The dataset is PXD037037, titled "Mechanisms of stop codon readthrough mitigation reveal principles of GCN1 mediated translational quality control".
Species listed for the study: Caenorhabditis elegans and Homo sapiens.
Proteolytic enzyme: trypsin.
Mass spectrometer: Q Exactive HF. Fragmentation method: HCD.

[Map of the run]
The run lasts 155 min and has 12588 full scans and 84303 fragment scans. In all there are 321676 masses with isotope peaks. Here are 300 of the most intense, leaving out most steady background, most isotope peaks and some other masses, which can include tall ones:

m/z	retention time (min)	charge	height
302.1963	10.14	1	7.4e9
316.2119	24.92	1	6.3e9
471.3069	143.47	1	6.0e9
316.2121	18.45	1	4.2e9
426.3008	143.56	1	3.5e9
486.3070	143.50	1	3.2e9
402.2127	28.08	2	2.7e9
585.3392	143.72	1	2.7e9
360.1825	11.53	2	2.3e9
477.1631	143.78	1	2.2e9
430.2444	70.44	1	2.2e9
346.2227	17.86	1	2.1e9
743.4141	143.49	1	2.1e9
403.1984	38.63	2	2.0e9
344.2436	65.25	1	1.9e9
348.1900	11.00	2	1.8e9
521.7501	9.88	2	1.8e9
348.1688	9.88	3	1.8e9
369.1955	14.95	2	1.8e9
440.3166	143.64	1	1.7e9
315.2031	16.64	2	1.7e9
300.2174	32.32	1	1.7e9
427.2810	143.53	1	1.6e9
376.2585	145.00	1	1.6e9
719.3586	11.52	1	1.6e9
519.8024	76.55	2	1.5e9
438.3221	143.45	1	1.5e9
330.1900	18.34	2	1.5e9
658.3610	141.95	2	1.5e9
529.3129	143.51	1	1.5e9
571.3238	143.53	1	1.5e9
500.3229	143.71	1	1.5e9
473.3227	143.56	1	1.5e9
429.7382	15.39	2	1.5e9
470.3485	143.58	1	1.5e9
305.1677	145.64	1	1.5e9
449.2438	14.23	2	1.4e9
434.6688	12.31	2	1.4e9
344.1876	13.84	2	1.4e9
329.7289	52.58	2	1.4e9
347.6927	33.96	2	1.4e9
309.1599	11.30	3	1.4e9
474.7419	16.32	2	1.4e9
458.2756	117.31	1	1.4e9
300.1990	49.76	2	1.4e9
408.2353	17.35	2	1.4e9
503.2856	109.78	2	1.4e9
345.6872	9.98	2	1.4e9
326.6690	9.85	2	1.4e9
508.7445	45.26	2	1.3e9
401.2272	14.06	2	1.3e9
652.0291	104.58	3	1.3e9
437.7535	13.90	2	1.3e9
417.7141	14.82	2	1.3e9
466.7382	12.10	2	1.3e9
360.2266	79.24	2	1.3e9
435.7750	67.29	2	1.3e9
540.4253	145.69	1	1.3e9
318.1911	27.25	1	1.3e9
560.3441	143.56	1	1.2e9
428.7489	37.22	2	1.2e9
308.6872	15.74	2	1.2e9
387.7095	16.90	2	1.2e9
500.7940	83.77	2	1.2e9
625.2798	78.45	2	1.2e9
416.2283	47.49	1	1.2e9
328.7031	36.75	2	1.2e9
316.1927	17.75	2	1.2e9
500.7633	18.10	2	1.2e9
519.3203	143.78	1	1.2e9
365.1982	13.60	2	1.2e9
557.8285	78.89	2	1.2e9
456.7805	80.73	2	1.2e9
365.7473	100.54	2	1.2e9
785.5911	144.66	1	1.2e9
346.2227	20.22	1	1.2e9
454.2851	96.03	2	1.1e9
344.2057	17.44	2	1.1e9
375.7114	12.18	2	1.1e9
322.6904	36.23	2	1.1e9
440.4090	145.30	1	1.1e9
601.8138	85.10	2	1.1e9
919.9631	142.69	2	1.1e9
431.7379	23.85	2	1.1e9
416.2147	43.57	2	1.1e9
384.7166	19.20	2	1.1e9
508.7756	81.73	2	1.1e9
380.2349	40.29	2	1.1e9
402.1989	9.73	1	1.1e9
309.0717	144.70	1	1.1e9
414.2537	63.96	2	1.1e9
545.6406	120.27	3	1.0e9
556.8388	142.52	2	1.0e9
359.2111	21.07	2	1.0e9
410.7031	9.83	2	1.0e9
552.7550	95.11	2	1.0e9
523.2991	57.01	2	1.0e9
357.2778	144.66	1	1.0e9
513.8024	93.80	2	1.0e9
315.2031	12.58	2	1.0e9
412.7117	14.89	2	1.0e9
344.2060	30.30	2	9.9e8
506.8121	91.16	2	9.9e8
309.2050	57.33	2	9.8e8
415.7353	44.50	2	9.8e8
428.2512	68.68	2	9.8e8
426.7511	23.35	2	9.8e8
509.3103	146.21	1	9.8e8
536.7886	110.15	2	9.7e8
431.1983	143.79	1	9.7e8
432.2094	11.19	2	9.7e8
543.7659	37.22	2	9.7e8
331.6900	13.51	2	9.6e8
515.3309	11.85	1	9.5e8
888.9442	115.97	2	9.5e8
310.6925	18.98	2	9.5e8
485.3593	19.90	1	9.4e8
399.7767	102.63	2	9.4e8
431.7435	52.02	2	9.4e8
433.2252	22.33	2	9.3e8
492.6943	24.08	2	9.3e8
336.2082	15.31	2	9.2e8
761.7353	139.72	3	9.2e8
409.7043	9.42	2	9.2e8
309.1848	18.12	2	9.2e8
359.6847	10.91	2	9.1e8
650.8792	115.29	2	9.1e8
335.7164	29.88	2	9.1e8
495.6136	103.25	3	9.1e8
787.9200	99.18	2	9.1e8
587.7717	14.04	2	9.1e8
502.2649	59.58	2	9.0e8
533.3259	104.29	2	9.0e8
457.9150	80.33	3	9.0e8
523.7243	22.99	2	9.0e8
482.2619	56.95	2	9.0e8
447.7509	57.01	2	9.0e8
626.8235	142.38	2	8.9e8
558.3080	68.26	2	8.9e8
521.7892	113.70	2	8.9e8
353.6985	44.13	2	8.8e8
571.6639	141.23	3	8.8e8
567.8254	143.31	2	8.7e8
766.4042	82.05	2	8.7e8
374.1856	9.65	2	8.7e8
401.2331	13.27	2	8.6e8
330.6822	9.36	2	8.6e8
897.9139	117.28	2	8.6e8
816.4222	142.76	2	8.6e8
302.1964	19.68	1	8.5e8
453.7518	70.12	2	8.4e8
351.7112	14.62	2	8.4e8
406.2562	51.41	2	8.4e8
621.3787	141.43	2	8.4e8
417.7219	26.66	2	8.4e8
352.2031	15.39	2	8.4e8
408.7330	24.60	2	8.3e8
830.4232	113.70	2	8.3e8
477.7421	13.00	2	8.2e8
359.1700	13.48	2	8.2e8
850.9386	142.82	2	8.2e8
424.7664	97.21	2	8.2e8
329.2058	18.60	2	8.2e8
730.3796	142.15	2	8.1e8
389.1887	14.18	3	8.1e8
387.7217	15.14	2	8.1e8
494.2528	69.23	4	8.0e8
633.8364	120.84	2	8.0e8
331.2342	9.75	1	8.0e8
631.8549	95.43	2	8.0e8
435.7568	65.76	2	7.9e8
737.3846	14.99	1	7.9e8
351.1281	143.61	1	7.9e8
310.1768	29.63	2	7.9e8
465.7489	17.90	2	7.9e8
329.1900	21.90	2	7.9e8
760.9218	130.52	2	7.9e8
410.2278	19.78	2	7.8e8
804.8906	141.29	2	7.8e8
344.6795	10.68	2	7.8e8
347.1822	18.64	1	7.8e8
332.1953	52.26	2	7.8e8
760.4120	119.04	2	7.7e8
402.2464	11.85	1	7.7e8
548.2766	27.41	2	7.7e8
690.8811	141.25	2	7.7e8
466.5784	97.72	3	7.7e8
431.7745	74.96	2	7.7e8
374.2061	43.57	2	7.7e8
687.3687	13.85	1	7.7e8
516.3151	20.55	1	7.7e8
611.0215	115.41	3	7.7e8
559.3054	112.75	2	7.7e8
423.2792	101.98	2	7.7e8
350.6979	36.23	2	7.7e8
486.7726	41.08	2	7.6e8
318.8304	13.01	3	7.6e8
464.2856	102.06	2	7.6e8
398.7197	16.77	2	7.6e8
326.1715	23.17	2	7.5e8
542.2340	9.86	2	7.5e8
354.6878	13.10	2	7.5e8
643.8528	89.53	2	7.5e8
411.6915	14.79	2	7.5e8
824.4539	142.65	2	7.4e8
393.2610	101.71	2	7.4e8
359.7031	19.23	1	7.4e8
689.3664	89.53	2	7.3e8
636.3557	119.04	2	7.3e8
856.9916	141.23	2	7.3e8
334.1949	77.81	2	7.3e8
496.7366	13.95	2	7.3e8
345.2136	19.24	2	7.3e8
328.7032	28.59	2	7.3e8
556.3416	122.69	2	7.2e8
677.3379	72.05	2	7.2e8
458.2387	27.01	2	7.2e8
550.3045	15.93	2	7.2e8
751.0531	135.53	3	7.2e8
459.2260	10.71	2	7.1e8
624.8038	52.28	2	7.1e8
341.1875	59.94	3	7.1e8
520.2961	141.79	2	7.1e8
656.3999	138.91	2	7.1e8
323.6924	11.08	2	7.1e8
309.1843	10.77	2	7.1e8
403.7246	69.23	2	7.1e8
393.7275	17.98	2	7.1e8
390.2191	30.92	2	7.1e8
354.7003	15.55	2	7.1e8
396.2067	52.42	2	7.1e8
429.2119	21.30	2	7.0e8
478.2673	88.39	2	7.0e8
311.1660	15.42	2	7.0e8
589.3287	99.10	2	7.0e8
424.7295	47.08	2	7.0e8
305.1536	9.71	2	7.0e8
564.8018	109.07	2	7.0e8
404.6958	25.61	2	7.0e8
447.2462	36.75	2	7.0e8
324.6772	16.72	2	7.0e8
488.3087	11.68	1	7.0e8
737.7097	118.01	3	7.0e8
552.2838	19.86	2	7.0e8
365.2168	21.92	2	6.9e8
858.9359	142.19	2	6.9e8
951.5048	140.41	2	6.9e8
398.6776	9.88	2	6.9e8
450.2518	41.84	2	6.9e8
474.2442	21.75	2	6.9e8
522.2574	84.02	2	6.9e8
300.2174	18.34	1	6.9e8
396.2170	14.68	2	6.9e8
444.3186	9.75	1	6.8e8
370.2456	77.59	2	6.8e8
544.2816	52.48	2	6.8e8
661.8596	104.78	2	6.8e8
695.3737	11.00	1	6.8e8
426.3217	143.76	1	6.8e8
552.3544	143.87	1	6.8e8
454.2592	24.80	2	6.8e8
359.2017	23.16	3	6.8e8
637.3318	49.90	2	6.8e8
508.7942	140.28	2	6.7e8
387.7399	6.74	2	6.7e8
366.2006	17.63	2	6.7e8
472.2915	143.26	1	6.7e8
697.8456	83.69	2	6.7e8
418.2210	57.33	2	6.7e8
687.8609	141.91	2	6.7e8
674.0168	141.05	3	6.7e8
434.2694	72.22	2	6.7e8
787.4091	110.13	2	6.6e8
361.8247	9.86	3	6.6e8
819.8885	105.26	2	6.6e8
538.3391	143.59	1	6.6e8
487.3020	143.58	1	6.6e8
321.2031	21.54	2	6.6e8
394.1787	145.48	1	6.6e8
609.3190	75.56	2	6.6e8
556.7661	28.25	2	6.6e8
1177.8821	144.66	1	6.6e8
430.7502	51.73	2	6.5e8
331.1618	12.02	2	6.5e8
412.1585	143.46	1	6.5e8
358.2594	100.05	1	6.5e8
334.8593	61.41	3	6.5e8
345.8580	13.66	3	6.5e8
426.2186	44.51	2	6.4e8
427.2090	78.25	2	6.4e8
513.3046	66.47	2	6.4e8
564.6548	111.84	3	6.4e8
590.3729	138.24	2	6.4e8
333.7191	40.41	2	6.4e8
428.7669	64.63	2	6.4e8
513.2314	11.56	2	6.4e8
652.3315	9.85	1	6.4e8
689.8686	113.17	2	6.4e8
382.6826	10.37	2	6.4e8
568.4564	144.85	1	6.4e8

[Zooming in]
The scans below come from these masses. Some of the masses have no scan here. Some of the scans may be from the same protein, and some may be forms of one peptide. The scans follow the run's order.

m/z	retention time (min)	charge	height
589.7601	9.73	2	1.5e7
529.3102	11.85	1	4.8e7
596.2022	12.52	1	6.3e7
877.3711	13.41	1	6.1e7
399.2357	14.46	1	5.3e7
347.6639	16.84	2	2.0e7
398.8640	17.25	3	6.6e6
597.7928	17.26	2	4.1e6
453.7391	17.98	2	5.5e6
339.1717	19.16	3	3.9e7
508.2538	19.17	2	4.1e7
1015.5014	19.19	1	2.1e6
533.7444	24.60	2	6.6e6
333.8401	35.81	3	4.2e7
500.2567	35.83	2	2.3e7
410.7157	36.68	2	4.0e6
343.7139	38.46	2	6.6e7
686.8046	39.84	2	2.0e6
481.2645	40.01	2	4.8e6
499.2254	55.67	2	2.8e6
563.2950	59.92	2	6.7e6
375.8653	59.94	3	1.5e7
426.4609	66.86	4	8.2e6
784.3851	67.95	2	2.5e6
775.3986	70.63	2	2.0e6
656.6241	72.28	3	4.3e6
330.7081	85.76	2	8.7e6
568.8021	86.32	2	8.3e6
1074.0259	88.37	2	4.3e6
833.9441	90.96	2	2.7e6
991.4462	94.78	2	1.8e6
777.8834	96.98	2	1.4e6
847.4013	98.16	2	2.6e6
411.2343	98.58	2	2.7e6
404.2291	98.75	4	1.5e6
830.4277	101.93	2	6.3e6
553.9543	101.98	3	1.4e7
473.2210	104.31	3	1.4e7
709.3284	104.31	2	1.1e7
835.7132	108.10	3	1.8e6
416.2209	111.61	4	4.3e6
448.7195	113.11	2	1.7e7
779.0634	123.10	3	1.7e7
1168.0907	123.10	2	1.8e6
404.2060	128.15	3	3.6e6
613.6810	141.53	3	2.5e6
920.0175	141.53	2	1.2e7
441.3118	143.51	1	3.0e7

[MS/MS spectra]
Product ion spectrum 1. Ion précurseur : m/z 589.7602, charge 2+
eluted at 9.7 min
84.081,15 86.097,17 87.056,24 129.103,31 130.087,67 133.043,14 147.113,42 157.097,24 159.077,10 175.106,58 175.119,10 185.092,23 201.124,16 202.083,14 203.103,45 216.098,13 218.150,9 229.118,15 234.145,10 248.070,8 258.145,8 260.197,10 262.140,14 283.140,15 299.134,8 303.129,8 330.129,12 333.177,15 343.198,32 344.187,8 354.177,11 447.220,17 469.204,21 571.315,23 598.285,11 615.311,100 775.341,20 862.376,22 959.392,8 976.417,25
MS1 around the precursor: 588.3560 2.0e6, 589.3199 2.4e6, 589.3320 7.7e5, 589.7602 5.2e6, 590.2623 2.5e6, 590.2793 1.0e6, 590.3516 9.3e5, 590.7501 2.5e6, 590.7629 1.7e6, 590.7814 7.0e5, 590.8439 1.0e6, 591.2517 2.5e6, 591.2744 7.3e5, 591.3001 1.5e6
Proposed sequence: TTNSC(+57.02)PANADK, secure, 99%
Ions assigned: Imm-K-NH3 at 84.081 | Imm-N at 87.056 | y1-H2O at 129.103 | y1-NH3 at 130.087 | Imm-C(cam) at 133.043 | y1 at 147.113 | a2 at 175.106 | b2-H2O at 185.092 | int NS at 202.083 | b2 at 203.103 | int TN at 216.098 | int SC(+57.02) at 248.070 | y2 at 262.140 | int PAN at 283.140 | b3-H2O at 299.134 | int TNS at 303.129 | y3 at 333.177 | int PANA at 354.177 | y4 at 447.220 | int PANAD at 469.204 | y6-NH3 at 598.285 | y6 at 615.311 | y7 at 775.341 | y8 at 862.376 | y9-NH3 at 959.392 | y9 at 976.417

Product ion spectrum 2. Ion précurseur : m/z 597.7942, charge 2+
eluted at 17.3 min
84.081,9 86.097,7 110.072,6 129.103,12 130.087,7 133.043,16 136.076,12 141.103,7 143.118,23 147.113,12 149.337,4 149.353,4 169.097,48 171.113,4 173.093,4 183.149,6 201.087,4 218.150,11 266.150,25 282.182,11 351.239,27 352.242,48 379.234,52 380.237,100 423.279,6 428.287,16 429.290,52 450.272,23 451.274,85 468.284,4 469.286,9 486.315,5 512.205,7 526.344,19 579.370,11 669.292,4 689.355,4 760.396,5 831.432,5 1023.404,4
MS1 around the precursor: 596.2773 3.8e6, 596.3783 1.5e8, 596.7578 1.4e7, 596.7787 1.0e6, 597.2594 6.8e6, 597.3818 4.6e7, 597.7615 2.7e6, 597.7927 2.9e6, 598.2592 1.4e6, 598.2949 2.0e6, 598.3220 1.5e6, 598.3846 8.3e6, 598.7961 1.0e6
Proposed sequence: EAYAAADEARK, probable, 90%
Ions assigned: Imm-K-NH3 at 84.081 | y1-H2O at 129.103 | y1-NH3 at 130.087 | Imm-Y at 136.076 | y1 at 147.113 | a2 at 173.093 | b2 at 201.087 | y6 at 689.355 | y7 at 760.396 | y8 at 831.432

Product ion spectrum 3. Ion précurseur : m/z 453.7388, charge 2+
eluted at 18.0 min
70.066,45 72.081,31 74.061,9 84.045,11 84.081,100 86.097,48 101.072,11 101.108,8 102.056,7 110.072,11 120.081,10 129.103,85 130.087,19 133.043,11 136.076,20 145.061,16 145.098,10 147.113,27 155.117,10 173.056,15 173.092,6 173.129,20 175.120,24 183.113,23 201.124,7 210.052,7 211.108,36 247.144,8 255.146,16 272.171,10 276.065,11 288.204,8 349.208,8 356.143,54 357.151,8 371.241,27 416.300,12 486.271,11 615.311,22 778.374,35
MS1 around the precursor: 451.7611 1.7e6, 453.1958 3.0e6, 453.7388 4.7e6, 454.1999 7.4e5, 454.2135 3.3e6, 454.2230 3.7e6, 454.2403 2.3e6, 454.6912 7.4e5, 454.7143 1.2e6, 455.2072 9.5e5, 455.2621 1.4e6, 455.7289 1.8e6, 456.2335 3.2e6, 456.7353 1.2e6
Proposed sequence: KYEDVPR, secure, 99%
Ions assigned: Imm-P at 70.066 | Imm-V at 72.081 | Imm-E-H2O at 84.045 | Imm-K-NH3 at 84.081 | a1 at 101.108 | Imm-E at 102.056 | Imm-Y at 136.076 | y1 at 175.120 | y2-NH3 at 255.146 | y2 at 272.171 | y3 at 371.241 | y4 at 486.271 | y5 at 615.311 | y6 at 778.374

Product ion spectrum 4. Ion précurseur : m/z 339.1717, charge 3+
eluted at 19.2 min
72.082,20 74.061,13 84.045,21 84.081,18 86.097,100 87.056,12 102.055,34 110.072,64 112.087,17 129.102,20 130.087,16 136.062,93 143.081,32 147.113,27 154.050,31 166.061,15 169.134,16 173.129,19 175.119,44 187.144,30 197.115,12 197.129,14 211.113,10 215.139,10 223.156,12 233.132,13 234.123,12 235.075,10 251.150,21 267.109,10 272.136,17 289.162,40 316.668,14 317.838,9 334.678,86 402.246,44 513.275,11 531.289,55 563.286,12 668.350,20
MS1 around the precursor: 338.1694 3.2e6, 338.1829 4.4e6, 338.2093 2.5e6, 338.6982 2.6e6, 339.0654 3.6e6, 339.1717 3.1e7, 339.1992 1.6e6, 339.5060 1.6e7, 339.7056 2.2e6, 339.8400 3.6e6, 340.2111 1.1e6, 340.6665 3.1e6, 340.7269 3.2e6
Proposed sequence: SM(+15.99)IHELNR, secure, 99%
Ions assigned: Imm-E-H2O at 84.045 | Imm-L/I at 86.097 | Imm-N at 87.056 | Imm-E at 102.055 | Imm-H at 110.072 | Imm-R-NH3 at 112.087 | y1 at 175.119 | int IH-CO at 223.156 | b2 at 235.075 | int IH at 251.150 | int HE at 267.109 | y2-NH3 at 272.136 | y2 at 289.162 | precursor-CH4SO^3 at 317.838 | y5^2 at 334.678 | y3 at 402.246 | y4-H2O at 513.275 | y4 at 531.289 | y5 at 668.350

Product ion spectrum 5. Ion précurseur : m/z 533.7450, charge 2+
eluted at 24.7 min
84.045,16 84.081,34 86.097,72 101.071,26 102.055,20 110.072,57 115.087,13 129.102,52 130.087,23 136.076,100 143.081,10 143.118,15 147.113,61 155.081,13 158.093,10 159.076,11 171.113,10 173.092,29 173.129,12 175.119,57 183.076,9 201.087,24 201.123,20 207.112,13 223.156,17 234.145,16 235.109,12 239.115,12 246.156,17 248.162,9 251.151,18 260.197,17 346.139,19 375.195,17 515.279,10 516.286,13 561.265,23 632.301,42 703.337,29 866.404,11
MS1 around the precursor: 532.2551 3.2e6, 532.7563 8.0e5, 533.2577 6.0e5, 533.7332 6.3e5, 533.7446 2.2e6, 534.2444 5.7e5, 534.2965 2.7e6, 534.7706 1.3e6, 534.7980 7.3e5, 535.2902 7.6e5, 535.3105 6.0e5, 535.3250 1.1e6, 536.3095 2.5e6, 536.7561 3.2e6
Against scan 2, the neutral mass is about 128.10 Da lighter. The peaks in common include that scan's b2. Moved by the same mass: scan 2's y6 to 561.265 (y5 here), y7 to 632.301 (y6 here), y8 to 703.337 (y7 here).
Proposed sequence: EAYAAADEAR, secure, 99%
Ions assigned: Imm-E-H2O at 84.045 | a1 at 102.055 | int AA-CO at 115.087 | Imm-Y at 136.076 | int AA at 143.081 | y1-NH3 at 158.093 | a2 at 173.092 | y1 at 175.119 | b2-H2O at 183.076 | b2 at 201.087 | int AY-CO at 207.112 | int AY at 235.109 | y2 at 246.156 | b3-H2O at 346.139 | y3 at 375.195 | y5 at 561.265 | y6 at 632.301 | y7 at 703.337 | y8 at 866.404

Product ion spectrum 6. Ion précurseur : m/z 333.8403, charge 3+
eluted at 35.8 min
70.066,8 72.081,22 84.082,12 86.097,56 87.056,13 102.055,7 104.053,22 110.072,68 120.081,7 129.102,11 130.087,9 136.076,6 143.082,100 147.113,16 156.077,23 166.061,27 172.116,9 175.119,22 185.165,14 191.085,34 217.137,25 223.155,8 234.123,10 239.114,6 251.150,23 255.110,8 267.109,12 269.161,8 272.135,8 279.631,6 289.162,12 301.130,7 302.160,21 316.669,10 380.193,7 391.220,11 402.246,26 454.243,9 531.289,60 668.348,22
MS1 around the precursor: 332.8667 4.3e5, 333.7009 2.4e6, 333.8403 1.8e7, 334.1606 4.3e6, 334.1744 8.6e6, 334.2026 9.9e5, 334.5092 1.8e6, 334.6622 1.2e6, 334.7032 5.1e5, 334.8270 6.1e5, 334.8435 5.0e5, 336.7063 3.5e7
Compared with scan 4, this peptide measures about 15.99 Da lighter. The peaks in common include that scan's y1, y2, y3, y4 and y5.
Proposed sequence: SMIHELNR, secure, 99%
Ions assigned: Imm-L/I at 86.097 | Imm-N at 87.056 | Imm-E at 102.055 | Imm-M at 104.053 | Imm-H at 110.072 | y1 at 175.119 | a2 at 191.085 | int IH-CO at 223.155 | int HE-CO at 239.114 | int IH at 251.150 | int HE at 267.109 | y2-NH3 at 272.135 | y2 at 289.162 | int IHE at 380.193 | y6^2 at 391.220 | y3 at 402.246 | y4 at 531.289 | y5 at 668.348

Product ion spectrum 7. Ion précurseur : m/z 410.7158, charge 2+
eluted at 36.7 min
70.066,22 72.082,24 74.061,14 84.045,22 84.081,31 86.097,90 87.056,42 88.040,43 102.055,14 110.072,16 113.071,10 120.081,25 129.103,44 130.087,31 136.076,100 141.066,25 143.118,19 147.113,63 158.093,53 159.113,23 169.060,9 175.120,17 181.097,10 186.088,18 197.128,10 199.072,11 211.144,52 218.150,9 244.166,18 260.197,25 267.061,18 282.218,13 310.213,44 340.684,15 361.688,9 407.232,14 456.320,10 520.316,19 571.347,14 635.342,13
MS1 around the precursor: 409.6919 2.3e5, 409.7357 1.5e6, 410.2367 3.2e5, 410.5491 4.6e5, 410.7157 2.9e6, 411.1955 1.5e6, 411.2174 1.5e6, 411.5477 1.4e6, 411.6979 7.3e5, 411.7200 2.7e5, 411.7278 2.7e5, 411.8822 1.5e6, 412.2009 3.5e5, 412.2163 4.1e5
Proposed sequence: NADLM(+15.99)IK, secure, 99%
Ions assigned: Imm-K-NH3 at 84.081 | Imm-L/I at 86.097 | a1 at 87.056 | Imm-D at 88.040 | y1-H2O at 129.103 | y1-NH3 at 130.087 | y1 at 147.113 | a2 at 158.093 | b2-NH3 at 169.060 | b2 at 186.088 | y2 at 260.197 | y3 at 407.232 | y4-CH4SO at 456.320 | y4 at 520.316 | y5-CH4SO at 571.347 | y5 at 635.342

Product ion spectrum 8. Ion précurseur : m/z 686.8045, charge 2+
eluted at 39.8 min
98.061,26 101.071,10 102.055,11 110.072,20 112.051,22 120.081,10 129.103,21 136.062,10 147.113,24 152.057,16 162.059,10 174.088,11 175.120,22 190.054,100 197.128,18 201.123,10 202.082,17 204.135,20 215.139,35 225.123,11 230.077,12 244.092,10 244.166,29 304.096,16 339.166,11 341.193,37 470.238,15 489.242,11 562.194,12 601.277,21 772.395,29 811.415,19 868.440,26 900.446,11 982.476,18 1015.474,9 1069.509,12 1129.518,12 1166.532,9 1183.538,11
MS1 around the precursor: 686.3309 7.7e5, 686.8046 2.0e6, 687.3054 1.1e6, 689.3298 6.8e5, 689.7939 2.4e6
Proposed sequence: (+42.01)-M(+15.99)NSNGPLMEHGK, secure, 99%
Ions assigned: Imm-E at 102.055 | Imm-H at 110.072 | y1-H2O at 129.103 | y1 at 147.113 | a1 at 162.059 | int NS-CO at 174.088 | b1 at 190.054 | int NS at 202.082 | y2 at 204.135 | b2 at 304.096 | y3 at 341.193 | y4 at 470.238 | b5 at 562.194 | y5 at 601.277 | y7 at 811.415 | y8 at 868.440 | y9 at 982.476 | y10 at 1069.509 | y11-NH3 at 1166.532

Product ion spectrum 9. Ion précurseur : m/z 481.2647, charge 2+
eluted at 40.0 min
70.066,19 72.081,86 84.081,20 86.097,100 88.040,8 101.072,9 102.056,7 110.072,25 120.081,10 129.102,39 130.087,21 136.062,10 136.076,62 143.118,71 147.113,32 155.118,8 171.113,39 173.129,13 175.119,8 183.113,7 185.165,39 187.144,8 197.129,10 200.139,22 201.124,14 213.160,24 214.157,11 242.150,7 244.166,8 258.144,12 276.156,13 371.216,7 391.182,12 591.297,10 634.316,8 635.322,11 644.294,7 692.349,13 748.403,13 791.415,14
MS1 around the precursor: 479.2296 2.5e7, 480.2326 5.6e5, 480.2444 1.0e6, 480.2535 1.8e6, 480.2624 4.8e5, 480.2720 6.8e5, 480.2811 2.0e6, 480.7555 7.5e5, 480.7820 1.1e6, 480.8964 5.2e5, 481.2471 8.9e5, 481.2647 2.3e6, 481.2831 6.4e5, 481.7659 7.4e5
Proposed sequence: AVVTSIDEK, secure, 99%
Ions assigned: Imm-V at 72.081 | Imm-K-NH3 at 84.081 | Imm-L/I at 86.097 | Imm-D at 88.040 | Imm-E at 102.056 | y1-H2O at 129.102 | y1-NH3 at 130.087 | a2 at 143.118 | y1 at 147.113 | b2 at 171.113 | int VT-CO at 173.129 | int VT-H2O at 183.113 | int VT at 201.124 | y2-H2O at 258.144 | y2 at 276.156 | y3 at 391.182 | y5 at 591.297 | y6 at 692.349 | y7 at 791.415

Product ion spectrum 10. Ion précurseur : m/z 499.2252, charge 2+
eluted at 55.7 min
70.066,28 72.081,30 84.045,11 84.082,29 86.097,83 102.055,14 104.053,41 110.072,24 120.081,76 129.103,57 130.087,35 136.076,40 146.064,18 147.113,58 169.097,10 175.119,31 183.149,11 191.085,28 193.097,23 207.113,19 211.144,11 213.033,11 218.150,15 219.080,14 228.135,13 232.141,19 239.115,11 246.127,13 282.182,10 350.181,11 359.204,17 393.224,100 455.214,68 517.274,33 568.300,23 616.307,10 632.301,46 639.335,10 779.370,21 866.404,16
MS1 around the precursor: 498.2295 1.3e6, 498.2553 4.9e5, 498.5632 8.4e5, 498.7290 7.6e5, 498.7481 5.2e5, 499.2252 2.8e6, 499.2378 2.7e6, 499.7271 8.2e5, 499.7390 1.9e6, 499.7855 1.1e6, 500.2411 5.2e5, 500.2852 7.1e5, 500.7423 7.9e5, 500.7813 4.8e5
Proposed sequence: MSFN(+0.98)GVEGR, secure, 99%
Ions assigned: Imm-V at 72.081 | Imm-E-H2O at 84.045 | Imm-E at 102.055 | Imm-M at 104.053 | Imm-F at 120.081 | y1 at 175.119 | a2 at 191.085 | b2 at 219.080 | y2 at 232.141 | y5 at 517.274 | y6 at 632.301 | y7 at 779.370 | y8 at 866.404

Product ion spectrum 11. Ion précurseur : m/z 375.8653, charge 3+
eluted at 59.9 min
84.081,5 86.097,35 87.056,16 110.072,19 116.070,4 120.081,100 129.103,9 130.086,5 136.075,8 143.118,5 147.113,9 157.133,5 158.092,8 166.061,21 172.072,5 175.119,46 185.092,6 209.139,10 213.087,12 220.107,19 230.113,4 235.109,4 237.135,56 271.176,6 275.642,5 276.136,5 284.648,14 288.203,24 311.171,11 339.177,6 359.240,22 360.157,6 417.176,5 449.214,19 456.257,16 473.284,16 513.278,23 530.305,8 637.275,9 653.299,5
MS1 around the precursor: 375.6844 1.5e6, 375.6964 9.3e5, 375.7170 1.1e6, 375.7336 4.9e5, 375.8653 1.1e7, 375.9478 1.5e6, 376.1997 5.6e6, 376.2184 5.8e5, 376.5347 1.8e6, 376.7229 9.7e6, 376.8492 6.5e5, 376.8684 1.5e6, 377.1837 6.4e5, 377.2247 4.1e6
Proposed sequence: VHPDFGNALR, secure, 99%
Ions assigned: Imm-L/I at 86.097 | Imm-N at 87.056 | Imm-H at 110.072 | Imm-F at 120.081 | y1-NH3 at 158.092 | int GN at 172.072 | y1 at 175.119 | int PD-CO at 185.092 | a2 at 209.139 | int PD at 213.087 | b2 at 237.135 | y2-NH3 at 271.176 | y2 at 288.203 | y3 at 359.240 | int PDF at 360.157 | int PDFG at 417.176 | b4 at 449.214 | y4-NH3 at 456.257 | y4 at 473.284 | y5-NH3 at 513.278 | y5 at 530.305 | b6 at 653.299

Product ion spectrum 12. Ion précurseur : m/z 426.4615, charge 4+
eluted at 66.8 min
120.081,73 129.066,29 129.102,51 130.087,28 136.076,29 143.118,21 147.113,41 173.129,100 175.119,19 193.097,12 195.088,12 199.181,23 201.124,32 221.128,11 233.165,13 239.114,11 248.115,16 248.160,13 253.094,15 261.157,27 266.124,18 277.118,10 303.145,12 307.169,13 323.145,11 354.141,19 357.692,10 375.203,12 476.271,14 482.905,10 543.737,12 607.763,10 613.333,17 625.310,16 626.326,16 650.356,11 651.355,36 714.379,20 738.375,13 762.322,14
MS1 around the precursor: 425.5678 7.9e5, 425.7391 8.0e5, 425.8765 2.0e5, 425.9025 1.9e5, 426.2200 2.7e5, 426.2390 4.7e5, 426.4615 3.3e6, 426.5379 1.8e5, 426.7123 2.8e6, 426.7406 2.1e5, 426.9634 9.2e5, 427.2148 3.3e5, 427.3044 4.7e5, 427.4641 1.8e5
Proposed sequence: GAGAHGYFEVTHDITK, probable, 90%
Ions assigned: Imm-F at 120.081 | b2 at 129.066 | y1-H2O at 129.102 | y1-NH3 at 130.087 | Imm-Y at 136.076 | y1 at 147.113 | b4-H2O at 239.114 | y2 at 248.160 | int GAH at 266.124 | y5^2 at 307.169 | int GAHG at 323.145 | int THD at 354.141 | y6^2 at 357.692 | y4 at 476.271 | y12^3 at 482.905 | y5 at 613.333 | y6 at 714.379

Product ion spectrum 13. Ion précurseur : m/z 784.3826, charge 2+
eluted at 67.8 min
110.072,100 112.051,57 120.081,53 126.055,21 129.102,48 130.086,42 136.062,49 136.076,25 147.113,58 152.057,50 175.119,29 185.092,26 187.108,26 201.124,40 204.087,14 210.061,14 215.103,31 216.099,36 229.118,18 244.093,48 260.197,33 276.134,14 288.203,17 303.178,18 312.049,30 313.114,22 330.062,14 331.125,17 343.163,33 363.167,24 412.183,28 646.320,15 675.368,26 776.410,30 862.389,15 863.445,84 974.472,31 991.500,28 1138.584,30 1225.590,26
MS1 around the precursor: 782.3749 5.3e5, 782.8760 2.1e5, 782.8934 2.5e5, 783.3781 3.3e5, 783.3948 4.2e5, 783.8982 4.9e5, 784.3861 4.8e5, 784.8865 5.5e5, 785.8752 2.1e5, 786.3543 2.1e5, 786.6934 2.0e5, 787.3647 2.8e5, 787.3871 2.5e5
Proposed sequence: VDQSFQSTSNDVIK, secure, 99%
Ions assigned: Imm-F at 120.081 | y1-H2O at 129.102 | y1-NH3 at 130.086 | y1 at 147.113 | a2 at 187.108 | b2 at 215.103 | int QS at 216.099 | int DQ at 244.093 | y2 at 260.197 | int FQ at 276.134 | int DQS-H2O at 313.114 | int DQS at 331.125 | b3 at 343.163 | int QSF at 363.167 | b4-H2O at 412.183 | y6 at 675.368 | y7 at 776.410 | y8 at 863.445 | y9-NH3 at 974.472 | y9 at 991.500 | y10 at 1138.584 | y11 at 1225.590

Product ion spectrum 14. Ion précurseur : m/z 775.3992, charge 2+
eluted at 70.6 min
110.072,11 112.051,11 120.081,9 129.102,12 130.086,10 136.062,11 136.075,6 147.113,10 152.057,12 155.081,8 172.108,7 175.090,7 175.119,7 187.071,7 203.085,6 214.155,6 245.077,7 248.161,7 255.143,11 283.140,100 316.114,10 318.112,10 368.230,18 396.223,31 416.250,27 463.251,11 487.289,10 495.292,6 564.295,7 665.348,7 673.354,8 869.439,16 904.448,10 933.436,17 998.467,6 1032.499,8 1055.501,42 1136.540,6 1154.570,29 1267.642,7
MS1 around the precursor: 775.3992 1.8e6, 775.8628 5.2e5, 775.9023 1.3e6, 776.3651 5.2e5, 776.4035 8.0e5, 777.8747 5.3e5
Proposed sequence: PGQIVGEGFTTSQTK, secure, 99%
Ions assigned: Imm-F at 120.081 | y1-H2O at 129.102 | y1-NH3 at 130.086 | y1 at 147.113 | b2 at 155.081 | int GE at 187.071 | y2 at 248.161 | a3 at 255.143 | b3 at 283.140 | a4 at 368.230 | b4 at 396.223 | y4 at 463.251 | b5 at 495.292 | y5 at 564.295 | y6 at 665.348 | y8 at 869.439 | y10 at 1055.501 | y11 at 1154.570 | y12 at 1267.642

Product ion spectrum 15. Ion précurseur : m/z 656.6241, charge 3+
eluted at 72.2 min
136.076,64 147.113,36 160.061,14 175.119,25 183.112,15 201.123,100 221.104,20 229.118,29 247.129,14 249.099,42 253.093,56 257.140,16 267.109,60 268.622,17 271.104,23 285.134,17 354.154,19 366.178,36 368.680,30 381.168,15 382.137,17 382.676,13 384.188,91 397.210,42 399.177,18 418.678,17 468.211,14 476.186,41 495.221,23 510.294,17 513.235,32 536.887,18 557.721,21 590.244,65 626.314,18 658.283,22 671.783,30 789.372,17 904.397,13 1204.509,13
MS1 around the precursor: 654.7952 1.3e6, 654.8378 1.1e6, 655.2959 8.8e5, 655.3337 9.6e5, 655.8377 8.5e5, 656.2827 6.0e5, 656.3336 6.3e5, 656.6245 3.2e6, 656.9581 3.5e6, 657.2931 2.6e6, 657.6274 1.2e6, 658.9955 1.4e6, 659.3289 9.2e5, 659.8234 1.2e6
Proposed sequence: VEHFNHGNEDYLEHDI, secure, 99%
Ions assigned: Imm-Y at 136.076 | a2 at 201.123 | b2 at 229.118 | y2 at 247.129 | int EH-H2O at 249.099 | int HD at 253.093 | int HF-CO at 257.140 | int EH at 267.109 | int HF at 285.134 | b3 at 366.178 | int EHD at 382.137 | b6^2 at 382.676 | y3 at 384.188 | int HFN at 399.177 | b8^2 at 468.211 | y4-H2O at 495.221 | y4 at 513.235 | b10^2 at 590.244 | y5 at 626.314 | b11^2 at 671.783 | y6 at 789.372 | y7 at 904.397 | y10 at 1204.509

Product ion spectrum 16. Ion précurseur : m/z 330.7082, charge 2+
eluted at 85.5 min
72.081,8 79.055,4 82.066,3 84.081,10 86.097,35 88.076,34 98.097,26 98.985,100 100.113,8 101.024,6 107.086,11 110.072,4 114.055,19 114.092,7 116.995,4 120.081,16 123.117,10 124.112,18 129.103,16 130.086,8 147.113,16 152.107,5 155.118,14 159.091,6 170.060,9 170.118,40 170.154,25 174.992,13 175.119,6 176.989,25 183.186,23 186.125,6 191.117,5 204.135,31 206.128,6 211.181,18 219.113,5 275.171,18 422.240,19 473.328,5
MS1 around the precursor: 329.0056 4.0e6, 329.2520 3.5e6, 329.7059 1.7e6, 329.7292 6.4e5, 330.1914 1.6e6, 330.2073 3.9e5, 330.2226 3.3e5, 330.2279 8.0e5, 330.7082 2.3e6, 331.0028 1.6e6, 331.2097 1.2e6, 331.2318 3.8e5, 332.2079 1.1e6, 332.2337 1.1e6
Proposed sequence: no confident match

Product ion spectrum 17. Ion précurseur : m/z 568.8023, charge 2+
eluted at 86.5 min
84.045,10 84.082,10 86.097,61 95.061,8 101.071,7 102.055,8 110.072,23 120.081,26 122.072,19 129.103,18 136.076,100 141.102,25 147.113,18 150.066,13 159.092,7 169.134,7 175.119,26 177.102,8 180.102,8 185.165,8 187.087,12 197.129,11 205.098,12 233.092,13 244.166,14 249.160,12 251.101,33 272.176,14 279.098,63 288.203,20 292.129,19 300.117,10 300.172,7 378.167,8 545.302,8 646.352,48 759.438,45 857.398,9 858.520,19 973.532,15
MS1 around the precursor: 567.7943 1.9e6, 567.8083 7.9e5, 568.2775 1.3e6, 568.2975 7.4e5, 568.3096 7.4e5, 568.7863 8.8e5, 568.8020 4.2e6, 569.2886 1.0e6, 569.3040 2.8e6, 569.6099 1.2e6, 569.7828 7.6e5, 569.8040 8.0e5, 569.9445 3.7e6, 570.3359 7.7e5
Proposed sequence: YDVLTQEIR, secure, 99%
Ions assigned: Imm-E-H2O at 84.045 | Imm-L/I at 86.097 | Imm-Q at 101.071 | Imm-E at 102.055 | Imm-Y at 136.076 | y1 at 175.119 | a2 at 251.101 | b2 at 279.098 | y2 at 288.203 | b3 at 378.167 | y4 at 545.302 | y5 at 646.352 | y6 at 759.438 | y8 at 973.532

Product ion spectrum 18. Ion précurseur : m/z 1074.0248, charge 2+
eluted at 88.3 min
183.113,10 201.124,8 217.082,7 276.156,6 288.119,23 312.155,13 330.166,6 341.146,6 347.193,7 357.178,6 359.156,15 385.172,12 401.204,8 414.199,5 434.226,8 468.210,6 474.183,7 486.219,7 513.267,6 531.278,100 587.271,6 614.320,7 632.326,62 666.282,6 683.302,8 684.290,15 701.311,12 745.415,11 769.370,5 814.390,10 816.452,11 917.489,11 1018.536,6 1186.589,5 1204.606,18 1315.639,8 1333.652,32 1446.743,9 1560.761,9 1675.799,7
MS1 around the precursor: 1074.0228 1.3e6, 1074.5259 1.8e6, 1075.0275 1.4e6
Proposed sequence: ISEAADNIEEGTTAITPSAEK, secure, 99%
Ions assigned: b2-H2O at 183.113 | b2 at 201.124 | int SE at 217.082 | y2 at 276.156 | int SEA at 288.119 | b3-H2O at 312.155 | b3 at 330.166 | y3 at 347.193 | int NIE at 357.178 | int SEAA at 359.156 | int PSAE at 385.172 | b4 at 401.204 | int ADNI at 414.199 | y4 at 434.226 | int NIEE at 486.219 | y5-H2O at 513.267 | y5 at 531.278 | b6 at 587.271 | y6-H2O at 614.320 | y6 at 632.326 | b7-H2O at 683.302 | b7-NH3 at 684.290 | b7 at 701.311 | y7 at 745.415 | b8 at 814.390 | y8 at 816.452 | y9 at 917.489 | y10 at 1018.536 | y12-H2O at 1186.589 | y12 at 1204.606 | y13-H2O at 1315.639 | y13 at 1333.652 | y14 at 1446.743 | y15 at 1560.761 | y16 at 1675.799

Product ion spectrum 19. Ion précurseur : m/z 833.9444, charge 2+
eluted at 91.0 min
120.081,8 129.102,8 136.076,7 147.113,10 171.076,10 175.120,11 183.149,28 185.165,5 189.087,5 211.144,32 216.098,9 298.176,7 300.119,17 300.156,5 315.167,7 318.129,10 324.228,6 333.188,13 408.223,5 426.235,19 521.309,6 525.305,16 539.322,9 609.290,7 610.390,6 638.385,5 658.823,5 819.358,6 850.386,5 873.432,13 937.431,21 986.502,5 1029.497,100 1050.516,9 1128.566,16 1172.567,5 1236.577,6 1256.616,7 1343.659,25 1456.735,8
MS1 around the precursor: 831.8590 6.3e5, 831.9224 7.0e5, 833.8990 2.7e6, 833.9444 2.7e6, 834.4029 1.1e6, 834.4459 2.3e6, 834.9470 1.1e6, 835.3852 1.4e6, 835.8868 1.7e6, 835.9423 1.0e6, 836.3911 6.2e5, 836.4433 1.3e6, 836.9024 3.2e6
Proposed sequence: IPISQVPLNEQDASR, secure, 99%
Ions assigned: y1 at 175.120 | a2 at 183.149 | b2 at 211.144 | int SQ at 216.098 | int PIS at 298.176 | int SQV at 315.167 | b3 at 324.228 | y3 at 333.188 | int PISQ at 426.235 | b5-H2O at 521.309 | int PISQV at 525.305 | b5 at 539.322 | a6 at 610.390 | b6 at 638.385 | y7 at 819.358 | y9 at 1029.497 | y10 at 1128.566 | y11 at 1256.616 | y12 at 1343.659 | y13 at 1456.735

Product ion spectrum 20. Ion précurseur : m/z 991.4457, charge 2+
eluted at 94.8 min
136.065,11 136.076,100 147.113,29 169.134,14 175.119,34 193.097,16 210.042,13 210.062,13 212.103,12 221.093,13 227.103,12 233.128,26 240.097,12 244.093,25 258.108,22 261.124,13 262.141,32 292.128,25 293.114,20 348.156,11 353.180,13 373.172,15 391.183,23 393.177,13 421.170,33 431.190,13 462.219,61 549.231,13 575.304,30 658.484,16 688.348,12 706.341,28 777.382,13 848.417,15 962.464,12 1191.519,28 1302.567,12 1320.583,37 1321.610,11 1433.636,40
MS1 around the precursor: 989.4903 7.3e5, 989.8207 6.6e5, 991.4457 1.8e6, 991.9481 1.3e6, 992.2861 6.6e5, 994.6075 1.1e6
Proposed sequence: AGYEQLENDNAAMIAEDK, secure, 99%
Ions assigned: Imm-Y at 136.076 | y1 at 147.113 | int GY-CO at 193.097 | int GY at 221.093 | int EQ-H2O at 240.097 | int EN at 244.093 | int EQ at 258.108 | y2 at 262.141 | b3 at 292.128 | int YE at 293.114 | y3-H2O at 373.172 | y3 at 391.183 | a4 at 393.177 | b4 at 421.170 | y4 at 462.219 | b5 at 549.231 | y5 at 575.304 | y6 at 706.341 | y7 at 777.382 | y8 at 848.417 | y9 at 962.464 | y11 at 1191.519 | y12-H2O at 1302.567 | y12 at 1320.583 | y13 at 1433.636

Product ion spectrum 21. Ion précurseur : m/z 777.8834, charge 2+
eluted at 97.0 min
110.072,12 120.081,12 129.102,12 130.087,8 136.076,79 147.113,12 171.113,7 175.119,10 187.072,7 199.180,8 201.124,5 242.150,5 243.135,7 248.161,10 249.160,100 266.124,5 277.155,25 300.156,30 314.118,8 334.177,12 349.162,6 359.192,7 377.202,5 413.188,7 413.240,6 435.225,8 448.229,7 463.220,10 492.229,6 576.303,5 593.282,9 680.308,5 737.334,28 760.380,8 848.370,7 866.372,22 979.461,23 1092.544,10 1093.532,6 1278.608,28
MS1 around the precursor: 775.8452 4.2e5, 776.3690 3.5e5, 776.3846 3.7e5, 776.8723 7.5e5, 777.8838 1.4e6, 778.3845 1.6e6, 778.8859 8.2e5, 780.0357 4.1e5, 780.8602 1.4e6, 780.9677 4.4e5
Proposed sequence: YIGELLEGSTDETK, secure, 99%
Ions assigned: y1-H2O at 129.102 | y1-NH3 at 130.087 | Imm-Y at 136.076 | y1 at 147.113 | int IG at 171.113 | int GE at 187.072 | int EL at 243.135 | y2 at 248.161 | a2 at 249.160 | b2 at 277.155 | int IGE at 300.156 | b3 at 334.177 | y3-H2O at 359.192 | y3 at 377.202 | int IGEL at 413.240 | a4 at 435.225 | b4 at 463.220 | y4 at 492.229 | b5 at 576.303 | y5 at 593.282 | y6 at 680.308 | y7 at 737.334 | y8-H2O at 848.370 | y8 at 866.372 | y9 at 979.461 | y10 at 1092.544 | y12 at 1278.608

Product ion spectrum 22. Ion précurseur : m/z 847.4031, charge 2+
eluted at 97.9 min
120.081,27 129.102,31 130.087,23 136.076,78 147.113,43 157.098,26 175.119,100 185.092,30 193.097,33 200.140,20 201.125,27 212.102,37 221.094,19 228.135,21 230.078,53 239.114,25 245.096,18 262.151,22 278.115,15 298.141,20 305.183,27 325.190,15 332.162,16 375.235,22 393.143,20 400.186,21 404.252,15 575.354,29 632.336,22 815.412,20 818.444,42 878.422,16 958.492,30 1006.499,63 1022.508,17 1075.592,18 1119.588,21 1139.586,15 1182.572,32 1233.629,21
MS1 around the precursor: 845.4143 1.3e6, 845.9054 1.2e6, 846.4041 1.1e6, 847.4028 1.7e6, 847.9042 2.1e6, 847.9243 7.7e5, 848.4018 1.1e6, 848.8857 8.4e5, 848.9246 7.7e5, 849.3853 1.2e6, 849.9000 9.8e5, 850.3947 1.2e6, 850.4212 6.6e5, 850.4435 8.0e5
Proposed sequence: SPM(+15.99)ENIGMQDSLLSR, secure, 99%
Ions assigned: a2 at 157.098 | y1 at 175.119 | b2 at 185.092 | y2 at 262.151 | y3 at 375.235 | y5 at 575.354 | y7 at 818.444 | y9 at 1006.499 | y10 at 1119.588 | y11 at 1233.629

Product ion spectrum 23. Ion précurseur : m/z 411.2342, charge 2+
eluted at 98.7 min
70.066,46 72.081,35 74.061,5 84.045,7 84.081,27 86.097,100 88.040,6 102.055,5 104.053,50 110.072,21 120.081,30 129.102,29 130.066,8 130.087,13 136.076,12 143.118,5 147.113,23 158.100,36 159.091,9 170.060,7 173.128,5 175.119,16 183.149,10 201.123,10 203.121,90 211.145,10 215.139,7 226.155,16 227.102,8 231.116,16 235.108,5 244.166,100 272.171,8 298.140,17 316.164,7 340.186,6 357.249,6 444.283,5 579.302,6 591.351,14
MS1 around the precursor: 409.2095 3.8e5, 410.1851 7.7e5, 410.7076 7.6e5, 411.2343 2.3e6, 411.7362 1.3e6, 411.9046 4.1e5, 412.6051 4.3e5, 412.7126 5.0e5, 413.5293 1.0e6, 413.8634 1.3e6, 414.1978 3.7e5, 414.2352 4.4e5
Proposed sequence: MVFSIPK, secure, 99%
Ions assigned: Imm-P at 70.066 | Imm-V at 72.081 | Imm-K-NH3 at 84.081 | Imm-L/I at 86.097 | Imm-M at 104.053 | Imm-F at 120.081 | y1-H2O at 129.102 | y1-NH3 at 130.087 | y1 at 147.113 | int SI-CO at 173.128 | int IP-CO at 183.149 | int SI at 201.123 | a2 at 203.121 | int IP at 211.145 | y2-H2O at 226.155 | b2 at 231.116 | int FS at 235.108 | y2 at 244.166 | y3 at 357.249 | y4 at 444.283 | y5 at 591.351

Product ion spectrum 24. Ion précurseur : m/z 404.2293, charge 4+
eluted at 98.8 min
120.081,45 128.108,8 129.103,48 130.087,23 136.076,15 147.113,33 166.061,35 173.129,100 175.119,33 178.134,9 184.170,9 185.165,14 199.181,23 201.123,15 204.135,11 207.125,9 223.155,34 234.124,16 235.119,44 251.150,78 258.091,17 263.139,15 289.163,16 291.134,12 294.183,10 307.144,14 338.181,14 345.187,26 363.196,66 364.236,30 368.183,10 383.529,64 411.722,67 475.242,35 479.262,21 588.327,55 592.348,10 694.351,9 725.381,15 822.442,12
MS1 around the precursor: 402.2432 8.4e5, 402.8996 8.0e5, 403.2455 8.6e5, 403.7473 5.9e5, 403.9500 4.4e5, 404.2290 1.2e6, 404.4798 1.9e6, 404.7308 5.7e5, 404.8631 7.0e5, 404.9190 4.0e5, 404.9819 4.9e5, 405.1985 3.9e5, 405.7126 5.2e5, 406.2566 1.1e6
Proposed sequence: SLLHIIDPHLHYR, secure, 99%
Ions assigned: Imm-Y at 136.076 | a2 at 173.129 | y1 at 175.119 | b2 at 201.123 | y2 at 338.181 | y5^2 at 363.196 | int LLH at 364.236 | y6^2 at 411.722 | y3 at 475.242 | int HIID at 479.262 | y4 at 588.327 | y5 at 725.381 | y6 at 822.442

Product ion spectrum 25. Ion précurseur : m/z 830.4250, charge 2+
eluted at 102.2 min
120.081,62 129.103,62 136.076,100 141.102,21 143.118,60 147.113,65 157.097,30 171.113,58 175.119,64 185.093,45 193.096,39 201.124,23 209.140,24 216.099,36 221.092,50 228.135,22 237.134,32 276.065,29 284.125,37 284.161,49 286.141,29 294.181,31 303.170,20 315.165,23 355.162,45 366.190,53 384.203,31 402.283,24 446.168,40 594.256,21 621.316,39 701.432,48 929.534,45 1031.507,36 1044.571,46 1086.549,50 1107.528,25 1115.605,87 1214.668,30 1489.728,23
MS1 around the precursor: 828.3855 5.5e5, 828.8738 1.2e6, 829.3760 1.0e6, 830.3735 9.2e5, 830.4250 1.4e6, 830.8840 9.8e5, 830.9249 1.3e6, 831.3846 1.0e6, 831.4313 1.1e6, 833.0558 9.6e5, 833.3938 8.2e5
Proposed sequence: AVDC(+57.02)VADLDLADRVK, secure, 99%
Ions assigned: y1-H2O at 129.103 | a2 at 143.118 | y1 at 147.113 | b2 at 171.113 | b3 at 286.141 | y3 at 402.283 | b4 at 446.168 | y6 at 701.432 | y8 at 929.534 | y9 at 1044.571 | y10 at 1115.605 | y11 at 1214.668 | y13 at 1489.728

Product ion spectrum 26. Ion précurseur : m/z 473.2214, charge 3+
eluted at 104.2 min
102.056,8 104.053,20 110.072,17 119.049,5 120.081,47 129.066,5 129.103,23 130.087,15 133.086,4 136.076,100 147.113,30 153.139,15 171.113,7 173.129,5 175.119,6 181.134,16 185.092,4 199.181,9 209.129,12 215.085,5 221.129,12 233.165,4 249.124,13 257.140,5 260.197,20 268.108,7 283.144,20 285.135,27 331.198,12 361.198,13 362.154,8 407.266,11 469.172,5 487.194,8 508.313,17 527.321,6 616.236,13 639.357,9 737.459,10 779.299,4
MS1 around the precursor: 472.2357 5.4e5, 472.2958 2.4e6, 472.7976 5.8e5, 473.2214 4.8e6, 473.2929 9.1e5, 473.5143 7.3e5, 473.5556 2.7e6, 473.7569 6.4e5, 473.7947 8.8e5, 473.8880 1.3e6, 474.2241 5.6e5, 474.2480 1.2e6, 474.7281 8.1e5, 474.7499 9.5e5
Proposed sequence: FHSDEYMTFLK, secure, 99%
Ions assigned: Imm-E at 102.056 | Imm-M at 104.053 | Imm-H at 110.072 | Imm-F at 120.081 | y1-H2O at 129.103 | y1-NH3 at 130.087 | Imm-Y at 136.076 | y1 at 147.113 | int TF-CO at 221.129 | int TF at 249.124 | a2 at 257.140 | y2 at 260.197 | b2 at 285.135 | y3 at 407.266 | b4 at 487.194 | y4 at 508.313 | b5 at 616.236 | y5 at 639.357 | b6 at 779.299

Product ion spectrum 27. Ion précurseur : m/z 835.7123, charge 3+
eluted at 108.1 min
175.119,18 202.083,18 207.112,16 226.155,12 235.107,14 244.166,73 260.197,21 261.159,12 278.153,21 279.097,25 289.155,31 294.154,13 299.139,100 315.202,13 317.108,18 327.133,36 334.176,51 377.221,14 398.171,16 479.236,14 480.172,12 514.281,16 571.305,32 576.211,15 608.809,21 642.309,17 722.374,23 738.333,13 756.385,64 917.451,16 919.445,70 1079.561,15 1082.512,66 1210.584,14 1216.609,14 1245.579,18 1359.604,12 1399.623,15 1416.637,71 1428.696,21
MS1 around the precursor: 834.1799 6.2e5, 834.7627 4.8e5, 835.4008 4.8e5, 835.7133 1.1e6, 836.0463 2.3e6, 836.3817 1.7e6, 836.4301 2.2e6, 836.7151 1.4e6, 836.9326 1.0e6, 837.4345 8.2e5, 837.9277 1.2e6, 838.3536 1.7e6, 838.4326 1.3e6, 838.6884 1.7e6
Proposed sequence: VAYYYDSNIGNYYYGQGHVMK, secure, 99%
Ions assigned: int SN at 202.083 | int AY-CO at 207.112 | int AY at 235.107 | y2 at 278.153 | int YD at 279.097 | int GHV at 294.154 | int YY-CO at 299.139 | int DSN at 317.108 | int YY at 327.133 | b3 at 334.176 | y3 at 377.221 | int AYY at 398.171 | b4-H2O at 479.236 | int YDSN at 480.172 | y4 at 514.281 | y5 at 571.305 | y7 at 756.385 | y8 at 919.445 | y9 at 1082.512 | y10 at 1245.579 | y11 at 1359.604 | y12-NH3 at 1399.623 | y12 at 1416.637

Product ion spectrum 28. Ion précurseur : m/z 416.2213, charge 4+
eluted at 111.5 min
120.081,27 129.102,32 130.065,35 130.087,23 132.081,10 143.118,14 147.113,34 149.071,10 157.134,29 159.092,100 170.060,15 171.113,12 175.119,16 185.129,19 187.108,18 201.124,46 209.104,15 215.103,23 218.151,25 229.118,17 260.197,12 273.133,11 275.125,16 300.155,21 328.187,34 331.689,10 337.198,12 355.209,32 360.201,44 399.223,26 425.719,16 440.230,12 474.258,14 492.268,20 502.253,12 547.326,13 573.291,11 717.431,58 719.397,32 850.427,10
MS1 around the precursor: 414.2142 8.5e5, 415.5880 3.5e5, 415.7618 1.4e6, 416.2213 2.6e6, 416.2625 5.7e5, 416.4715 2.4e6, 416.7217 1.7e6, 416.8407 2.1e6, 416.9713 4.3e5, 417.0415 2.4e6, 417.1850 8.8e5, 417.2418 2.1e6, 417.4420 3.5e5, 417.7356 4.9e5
Proposed sequence: VDIAINWMGGLHHAK, secure, 99%
Ions assigned: y1-H2O at 129.102 | y1-NH3 at 130.087 | int GL-CO at 143.118 | y1 at 147.113 | int IA-CO at 157.134 | Imm-W at 159.092 | int GL at 171.113 | int IA at 185.129 | a2 at 187.108 | y2-NH3 at 201.124 | int HA at 209.104 | b2 at 215.103 | y2 at 218.151 | int DI at 229.118 | int HH at 275.125 | int DIA at 300.155 | b3 at 328.187 | y6^2 at 331.689 | y3-H2O at 337.198 | y3 at 355.209 | y7^2 at 360.201 | b4 at 399.223 | y8^2 at 425.719 | y4-H2O at 474.258 | y4 at 492.268 | y7 at 719.397

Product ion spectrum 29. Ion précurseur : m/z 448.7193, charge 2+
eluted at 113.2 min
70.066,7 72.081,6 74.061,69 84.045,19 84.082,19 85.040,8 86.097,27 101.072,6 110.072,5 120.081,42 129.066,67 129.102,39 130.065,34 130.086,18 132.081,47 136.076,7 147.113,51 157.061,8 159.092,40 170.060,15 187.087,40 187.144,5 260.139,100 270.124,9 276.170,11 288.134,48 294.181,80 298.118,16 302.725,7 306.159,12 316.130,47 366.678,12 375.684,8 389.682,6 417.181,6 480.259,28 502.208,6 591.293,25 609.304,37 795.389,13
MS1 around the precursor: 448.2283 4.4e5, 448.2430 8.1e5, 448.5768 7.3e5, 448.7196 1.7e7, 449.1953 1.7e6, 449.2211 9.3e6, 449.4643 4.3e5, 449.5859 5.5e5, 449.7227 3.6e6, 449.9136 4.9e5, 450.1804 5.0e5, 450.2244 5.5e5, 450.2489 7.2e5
Proposed sequence: no confident match

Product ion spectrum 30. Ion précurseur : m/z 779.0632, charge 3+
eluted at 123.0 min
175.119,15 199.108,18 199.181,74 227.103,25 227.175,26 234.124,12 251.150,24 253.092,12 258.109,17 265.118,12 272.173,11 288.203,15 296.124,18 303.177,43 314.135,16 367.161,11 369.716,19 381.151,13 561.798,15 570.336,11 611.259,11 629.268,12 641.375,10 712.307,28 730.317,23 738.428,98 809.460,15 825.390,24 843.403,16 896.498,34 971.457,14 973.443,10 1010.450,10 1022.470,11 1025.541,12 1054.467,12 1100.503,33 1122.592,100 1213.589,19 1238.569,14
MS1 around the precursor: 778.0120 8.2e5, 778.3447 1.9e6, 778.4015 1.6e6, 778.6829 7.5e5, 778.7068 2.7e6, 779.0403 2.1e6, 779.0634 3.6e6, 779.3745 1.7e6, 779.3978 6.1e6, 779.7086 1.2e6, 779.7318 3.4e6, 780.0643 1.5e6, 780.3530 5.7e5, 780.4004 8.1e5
Proposed sequence: DHQTFTIQELPESAPAGQLPR, secure, 99%
Ions assigned: y1 at 175.119 | int PE-CO at 199.108 | int PE at 227.103 | b2 at 253.092 | int QE at 258.109 | y2 at 272.173 | int PES-H2O at 296.124 | int PES at 314.135 | y7^2 at 369.716 | b3 at 381.151 | y11^2 at 561.798 | y5 at 570.336 | b5-H2O at 611.259 | b5 at 629.268 | y6 at 641.375 | b6-H2O at 712.307 | b6 at 730.317 | y7 at 738.428 | y8 at 809.460 | b7-H2O at 825.390 | b7 at 843.403 | y9 at 896.498 | b8 at 971.457 | y10 at 1025.541 | b9 at 1100.503 | y11 at 1122.592 | b10 at 1213.589

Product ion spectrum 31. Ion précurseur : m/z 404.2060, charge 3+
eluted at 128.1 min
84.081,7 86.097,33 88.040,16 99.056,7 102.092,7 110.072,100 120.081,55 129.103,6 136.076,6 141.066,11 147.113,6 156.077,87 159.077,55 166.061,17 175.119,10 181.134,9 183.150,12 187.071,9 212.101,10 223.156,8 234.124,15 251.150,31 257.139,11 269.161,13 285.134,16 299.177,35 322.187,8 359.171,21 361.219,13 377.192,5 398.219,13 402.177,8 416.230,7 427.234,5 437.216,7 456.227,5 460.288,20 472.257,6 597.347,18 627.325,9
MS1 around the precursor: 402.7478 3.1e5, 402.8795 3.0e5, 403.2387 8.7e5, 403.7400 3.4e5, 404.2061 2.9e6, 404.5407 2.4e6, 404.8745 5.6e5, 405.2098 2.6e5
Proposed sequence: DAIHFPNFIH, secure, 99%
Ions assigned: Imm-L/I at 86.097 | a1 at 88.040 | Imm-H at 110.072 | Imm-F at 120.081 | y1 at 156.077 | a2 at 159.077 | b2 at 187.071 | int PN at 212.101 | y2-H2O at 251.150 | int HF-CO at 257.139 | y2 at 269.161 | int HF at 285.134 | int AIH at 322.187 | int FPN at 359.171 | y3-H2O at 398.219 | y3 at 416.230 | b4 at 437.216 | y7^2 at 456.227 | int PNFI at 472.257 | y5 at 627.325

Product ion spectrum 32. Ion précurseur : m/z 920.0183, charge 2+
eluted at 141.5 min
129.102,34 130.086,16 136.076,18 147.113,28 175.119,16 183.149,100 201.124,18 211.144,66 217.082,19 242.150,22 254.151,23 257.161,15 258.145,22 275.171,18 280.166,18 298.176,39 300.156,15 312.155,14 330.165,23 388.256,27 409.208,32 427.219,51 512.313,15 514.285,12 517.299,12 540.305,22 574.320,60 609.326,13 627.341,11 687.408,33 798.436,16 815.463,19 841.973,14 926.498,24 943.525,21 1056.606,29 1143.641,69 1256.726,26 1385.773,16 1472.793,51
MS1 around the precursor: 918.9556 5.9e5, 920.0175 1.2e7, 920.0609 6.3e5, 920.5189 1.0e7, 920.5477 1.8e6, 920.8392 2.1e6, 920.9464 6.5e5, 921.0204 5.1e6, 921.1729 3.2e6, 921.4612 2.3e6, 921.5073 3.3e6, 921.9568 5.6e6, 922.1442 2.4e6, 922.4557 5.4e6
Proposed sequence: GVPLSELSLQQLGELQK, secure, 99%
Ions assigned: a2 at 129.102 | y1-NH3 at 130.086 | y1 at 147.113 | int PL-CO at 183.149 | int LS at 201.124 | int PL at 211.144 | int SE at 217.082 | int LQ at 242.150 | b3 at 254.151 | y2-H2O at 257.161 | y2-NH3 at 258.145 | y2 at 275.171 | int PLS-H2O at 280.166 | int PLS at 298.176 | int LGE at 300.156 | int LSE-H2O at 312.155 | int LSE at 330.165 | y3 at 388.256 | int PLSE at 427.219 | y4 at 517.299 | int PLSEL at 540.305 | y5 at 574.320 | int PLSELS at 627.341 | y6 at 687.408 | y7-NH3 at 798.436 | y7 at 815.463 | y15^2 at 841.973 | y8-NH3 at 926.498 | y8 at 943.525 | y9 at 1056.606 | y10 at 1143.641 | y11 at 1256.726 | y12 at 1385.773 | y13 at 1472.793

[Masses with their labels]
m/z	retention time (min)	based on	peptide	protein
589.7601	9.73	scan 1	TTNSC(+57.02)PANADK	ppw-1
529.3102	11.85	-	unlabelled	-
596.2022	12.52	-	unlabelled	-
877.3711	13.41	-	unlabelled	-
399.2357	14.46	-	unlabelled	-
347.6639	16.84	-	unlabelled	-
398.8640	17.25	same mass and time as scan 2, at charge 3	EAYAAADEARK	pat-12
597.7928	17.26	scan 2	EAYAAADEARK	pat-12
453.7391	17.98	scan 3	KYEDVPR	Sulfatase domain-containing protein (O62436)
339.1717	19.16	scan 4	SM(+15.99)IHELNR	sec-61.a
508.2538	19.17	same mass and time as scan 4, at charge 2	SM(+15.99)IHELNR	sec-61.a
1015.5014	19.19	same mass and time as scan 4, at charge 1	SM(+15.99)IHELNR	sec-61.a
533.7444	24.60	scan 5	EAYAAADEAR	pat-12
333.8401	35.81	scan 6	SMIHELNR	sec-61.a
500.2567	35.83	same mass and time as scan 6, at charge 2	SMIHELNR	sec-61.a
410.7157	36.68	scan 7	NADLM(+15.99)IK	qdpr-1
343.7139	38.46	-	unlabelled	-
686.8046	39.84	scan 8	(+42.01)-M(+15.99)NSNGPLMEHGK	hda-1
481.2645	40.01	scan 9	AVVTSIDEK	C49A9.9
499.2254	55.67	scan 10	MSFN(+0.98)GVEGR	lbp-1
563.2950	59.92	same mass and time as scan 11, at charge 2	VHPDFGNALR	ctl-1
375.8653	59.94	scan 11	VHPDFGNALR	ctl-1
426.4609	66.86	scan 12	GAGAHGYFEVTHDITK	ctl-1
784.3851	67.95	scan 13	VDQSFQSTSNDVIK	a variant or close relative of ppw-1
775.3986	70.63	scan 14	PGQIVGEGFTTSQTK	C49A9.9
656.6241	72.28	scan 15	VEHFNHGNEDYLEHDI	twk-18
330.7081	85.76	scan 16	unlabelled	-
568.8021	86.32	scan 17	YDVLTQEIR	ppw-1
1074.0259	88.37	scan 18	ISEAADNIEEGTTAITPSAEK	twk-18
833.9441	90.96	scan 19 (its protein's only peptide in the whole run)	IPISQVPLNEQDASR	bus-18 (rests on one peptide)
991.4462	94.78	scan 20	AGYEQLENDNAAMIAEDK	mcm-3
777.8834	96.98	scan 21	YIGELLEGSTDETK	C49A9.9
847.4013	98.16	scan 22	SPM(+15.99)ENIGMQDSLLSR	mcm-3
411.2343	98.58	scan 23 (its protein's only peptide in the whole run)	MVFSIPK	smi-1 (rests on one peptide)
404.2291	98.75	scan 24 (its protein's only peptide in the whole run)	SLLHIIDPHLHYR	UBA domain-containing protein (G5EG81) (rests on one peptide)
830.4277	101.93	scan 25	AVDC(+57.02)VADLDLADRVK	mcm-3
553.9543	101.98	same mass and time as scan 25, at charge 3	AVDC(+57.02)VADLDLADRVK	mcm-3
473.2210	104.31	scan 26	FHSDEYMTFLK	hda-1
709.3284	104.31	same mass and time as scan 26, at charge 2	FHSDEYMTFLK	hda-1
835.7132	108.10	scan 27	VAYYYDSNIGNYYYGQGHVMK	hda-1
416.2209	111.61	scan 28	VDIAINWMGGLHHAK	hda-1
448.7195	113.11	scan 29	unlabelled	-
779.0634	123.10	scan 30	DHQTFTIQELPESAPAGQLPR	mcm-3
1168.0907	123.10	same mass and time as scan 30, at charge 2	DHQTFTIQELPESAPAGQLPR	mcm-3
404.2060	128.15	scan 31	DAIHFPNFIH	ctl-1
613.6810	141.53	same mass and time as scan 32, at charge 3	GVPLSELSLQQLGELQK	pfd-5
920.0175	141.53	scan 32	GVPLSELSLQQLGELQK	pfd-5
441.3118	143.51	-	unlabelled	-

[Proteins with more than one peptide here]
- Scans 1, 13 and 17: 3 peptides of Piwi domain-containing protein (ppw-1, Q86NJ8) or of its close relatives.
- Scans 2 and 5: 2 peptides of Isoform e of Protein pat-12 (pat-12, Q95QA6-5). These scans cover residues 212-222 of its 476 residues.
- Scans 8, 26, 27 and 28: 4 peptides of Histone deacetylase 1 (hda-1, O17695). These scans cover residues 1-12, 15-35, 71-81 and 133-147 of its 461 residues.
- Scans 9, 14 and 21: 3 peptides of FHA domain-containing protein (C49A9.9, Q9BKP7). These scans cover residues 266-280, 286-294 and 385-398 of its 428 residues.
- Scans 11, 12 and 31: 3 peptides of Catalase-2 (ctl-1, O61235). These scans cover residues 74-89, 153-162 and 480-489 of its 497 residues.
- Scans 15 and 18: 2 peptides of TWiK family of potassium channels protein 18 (twk-18, Q18120). These scans cover residues 194-214 and 446-461 of its 461 residues.
- Scans 20, 22, 25 and 30: 4 peptides of DNA replication licensing factor MCM3 (mcm-3, Q9XVR7). These scans cover residues 200-235, 467-481 and 791-808 of its 812 residues.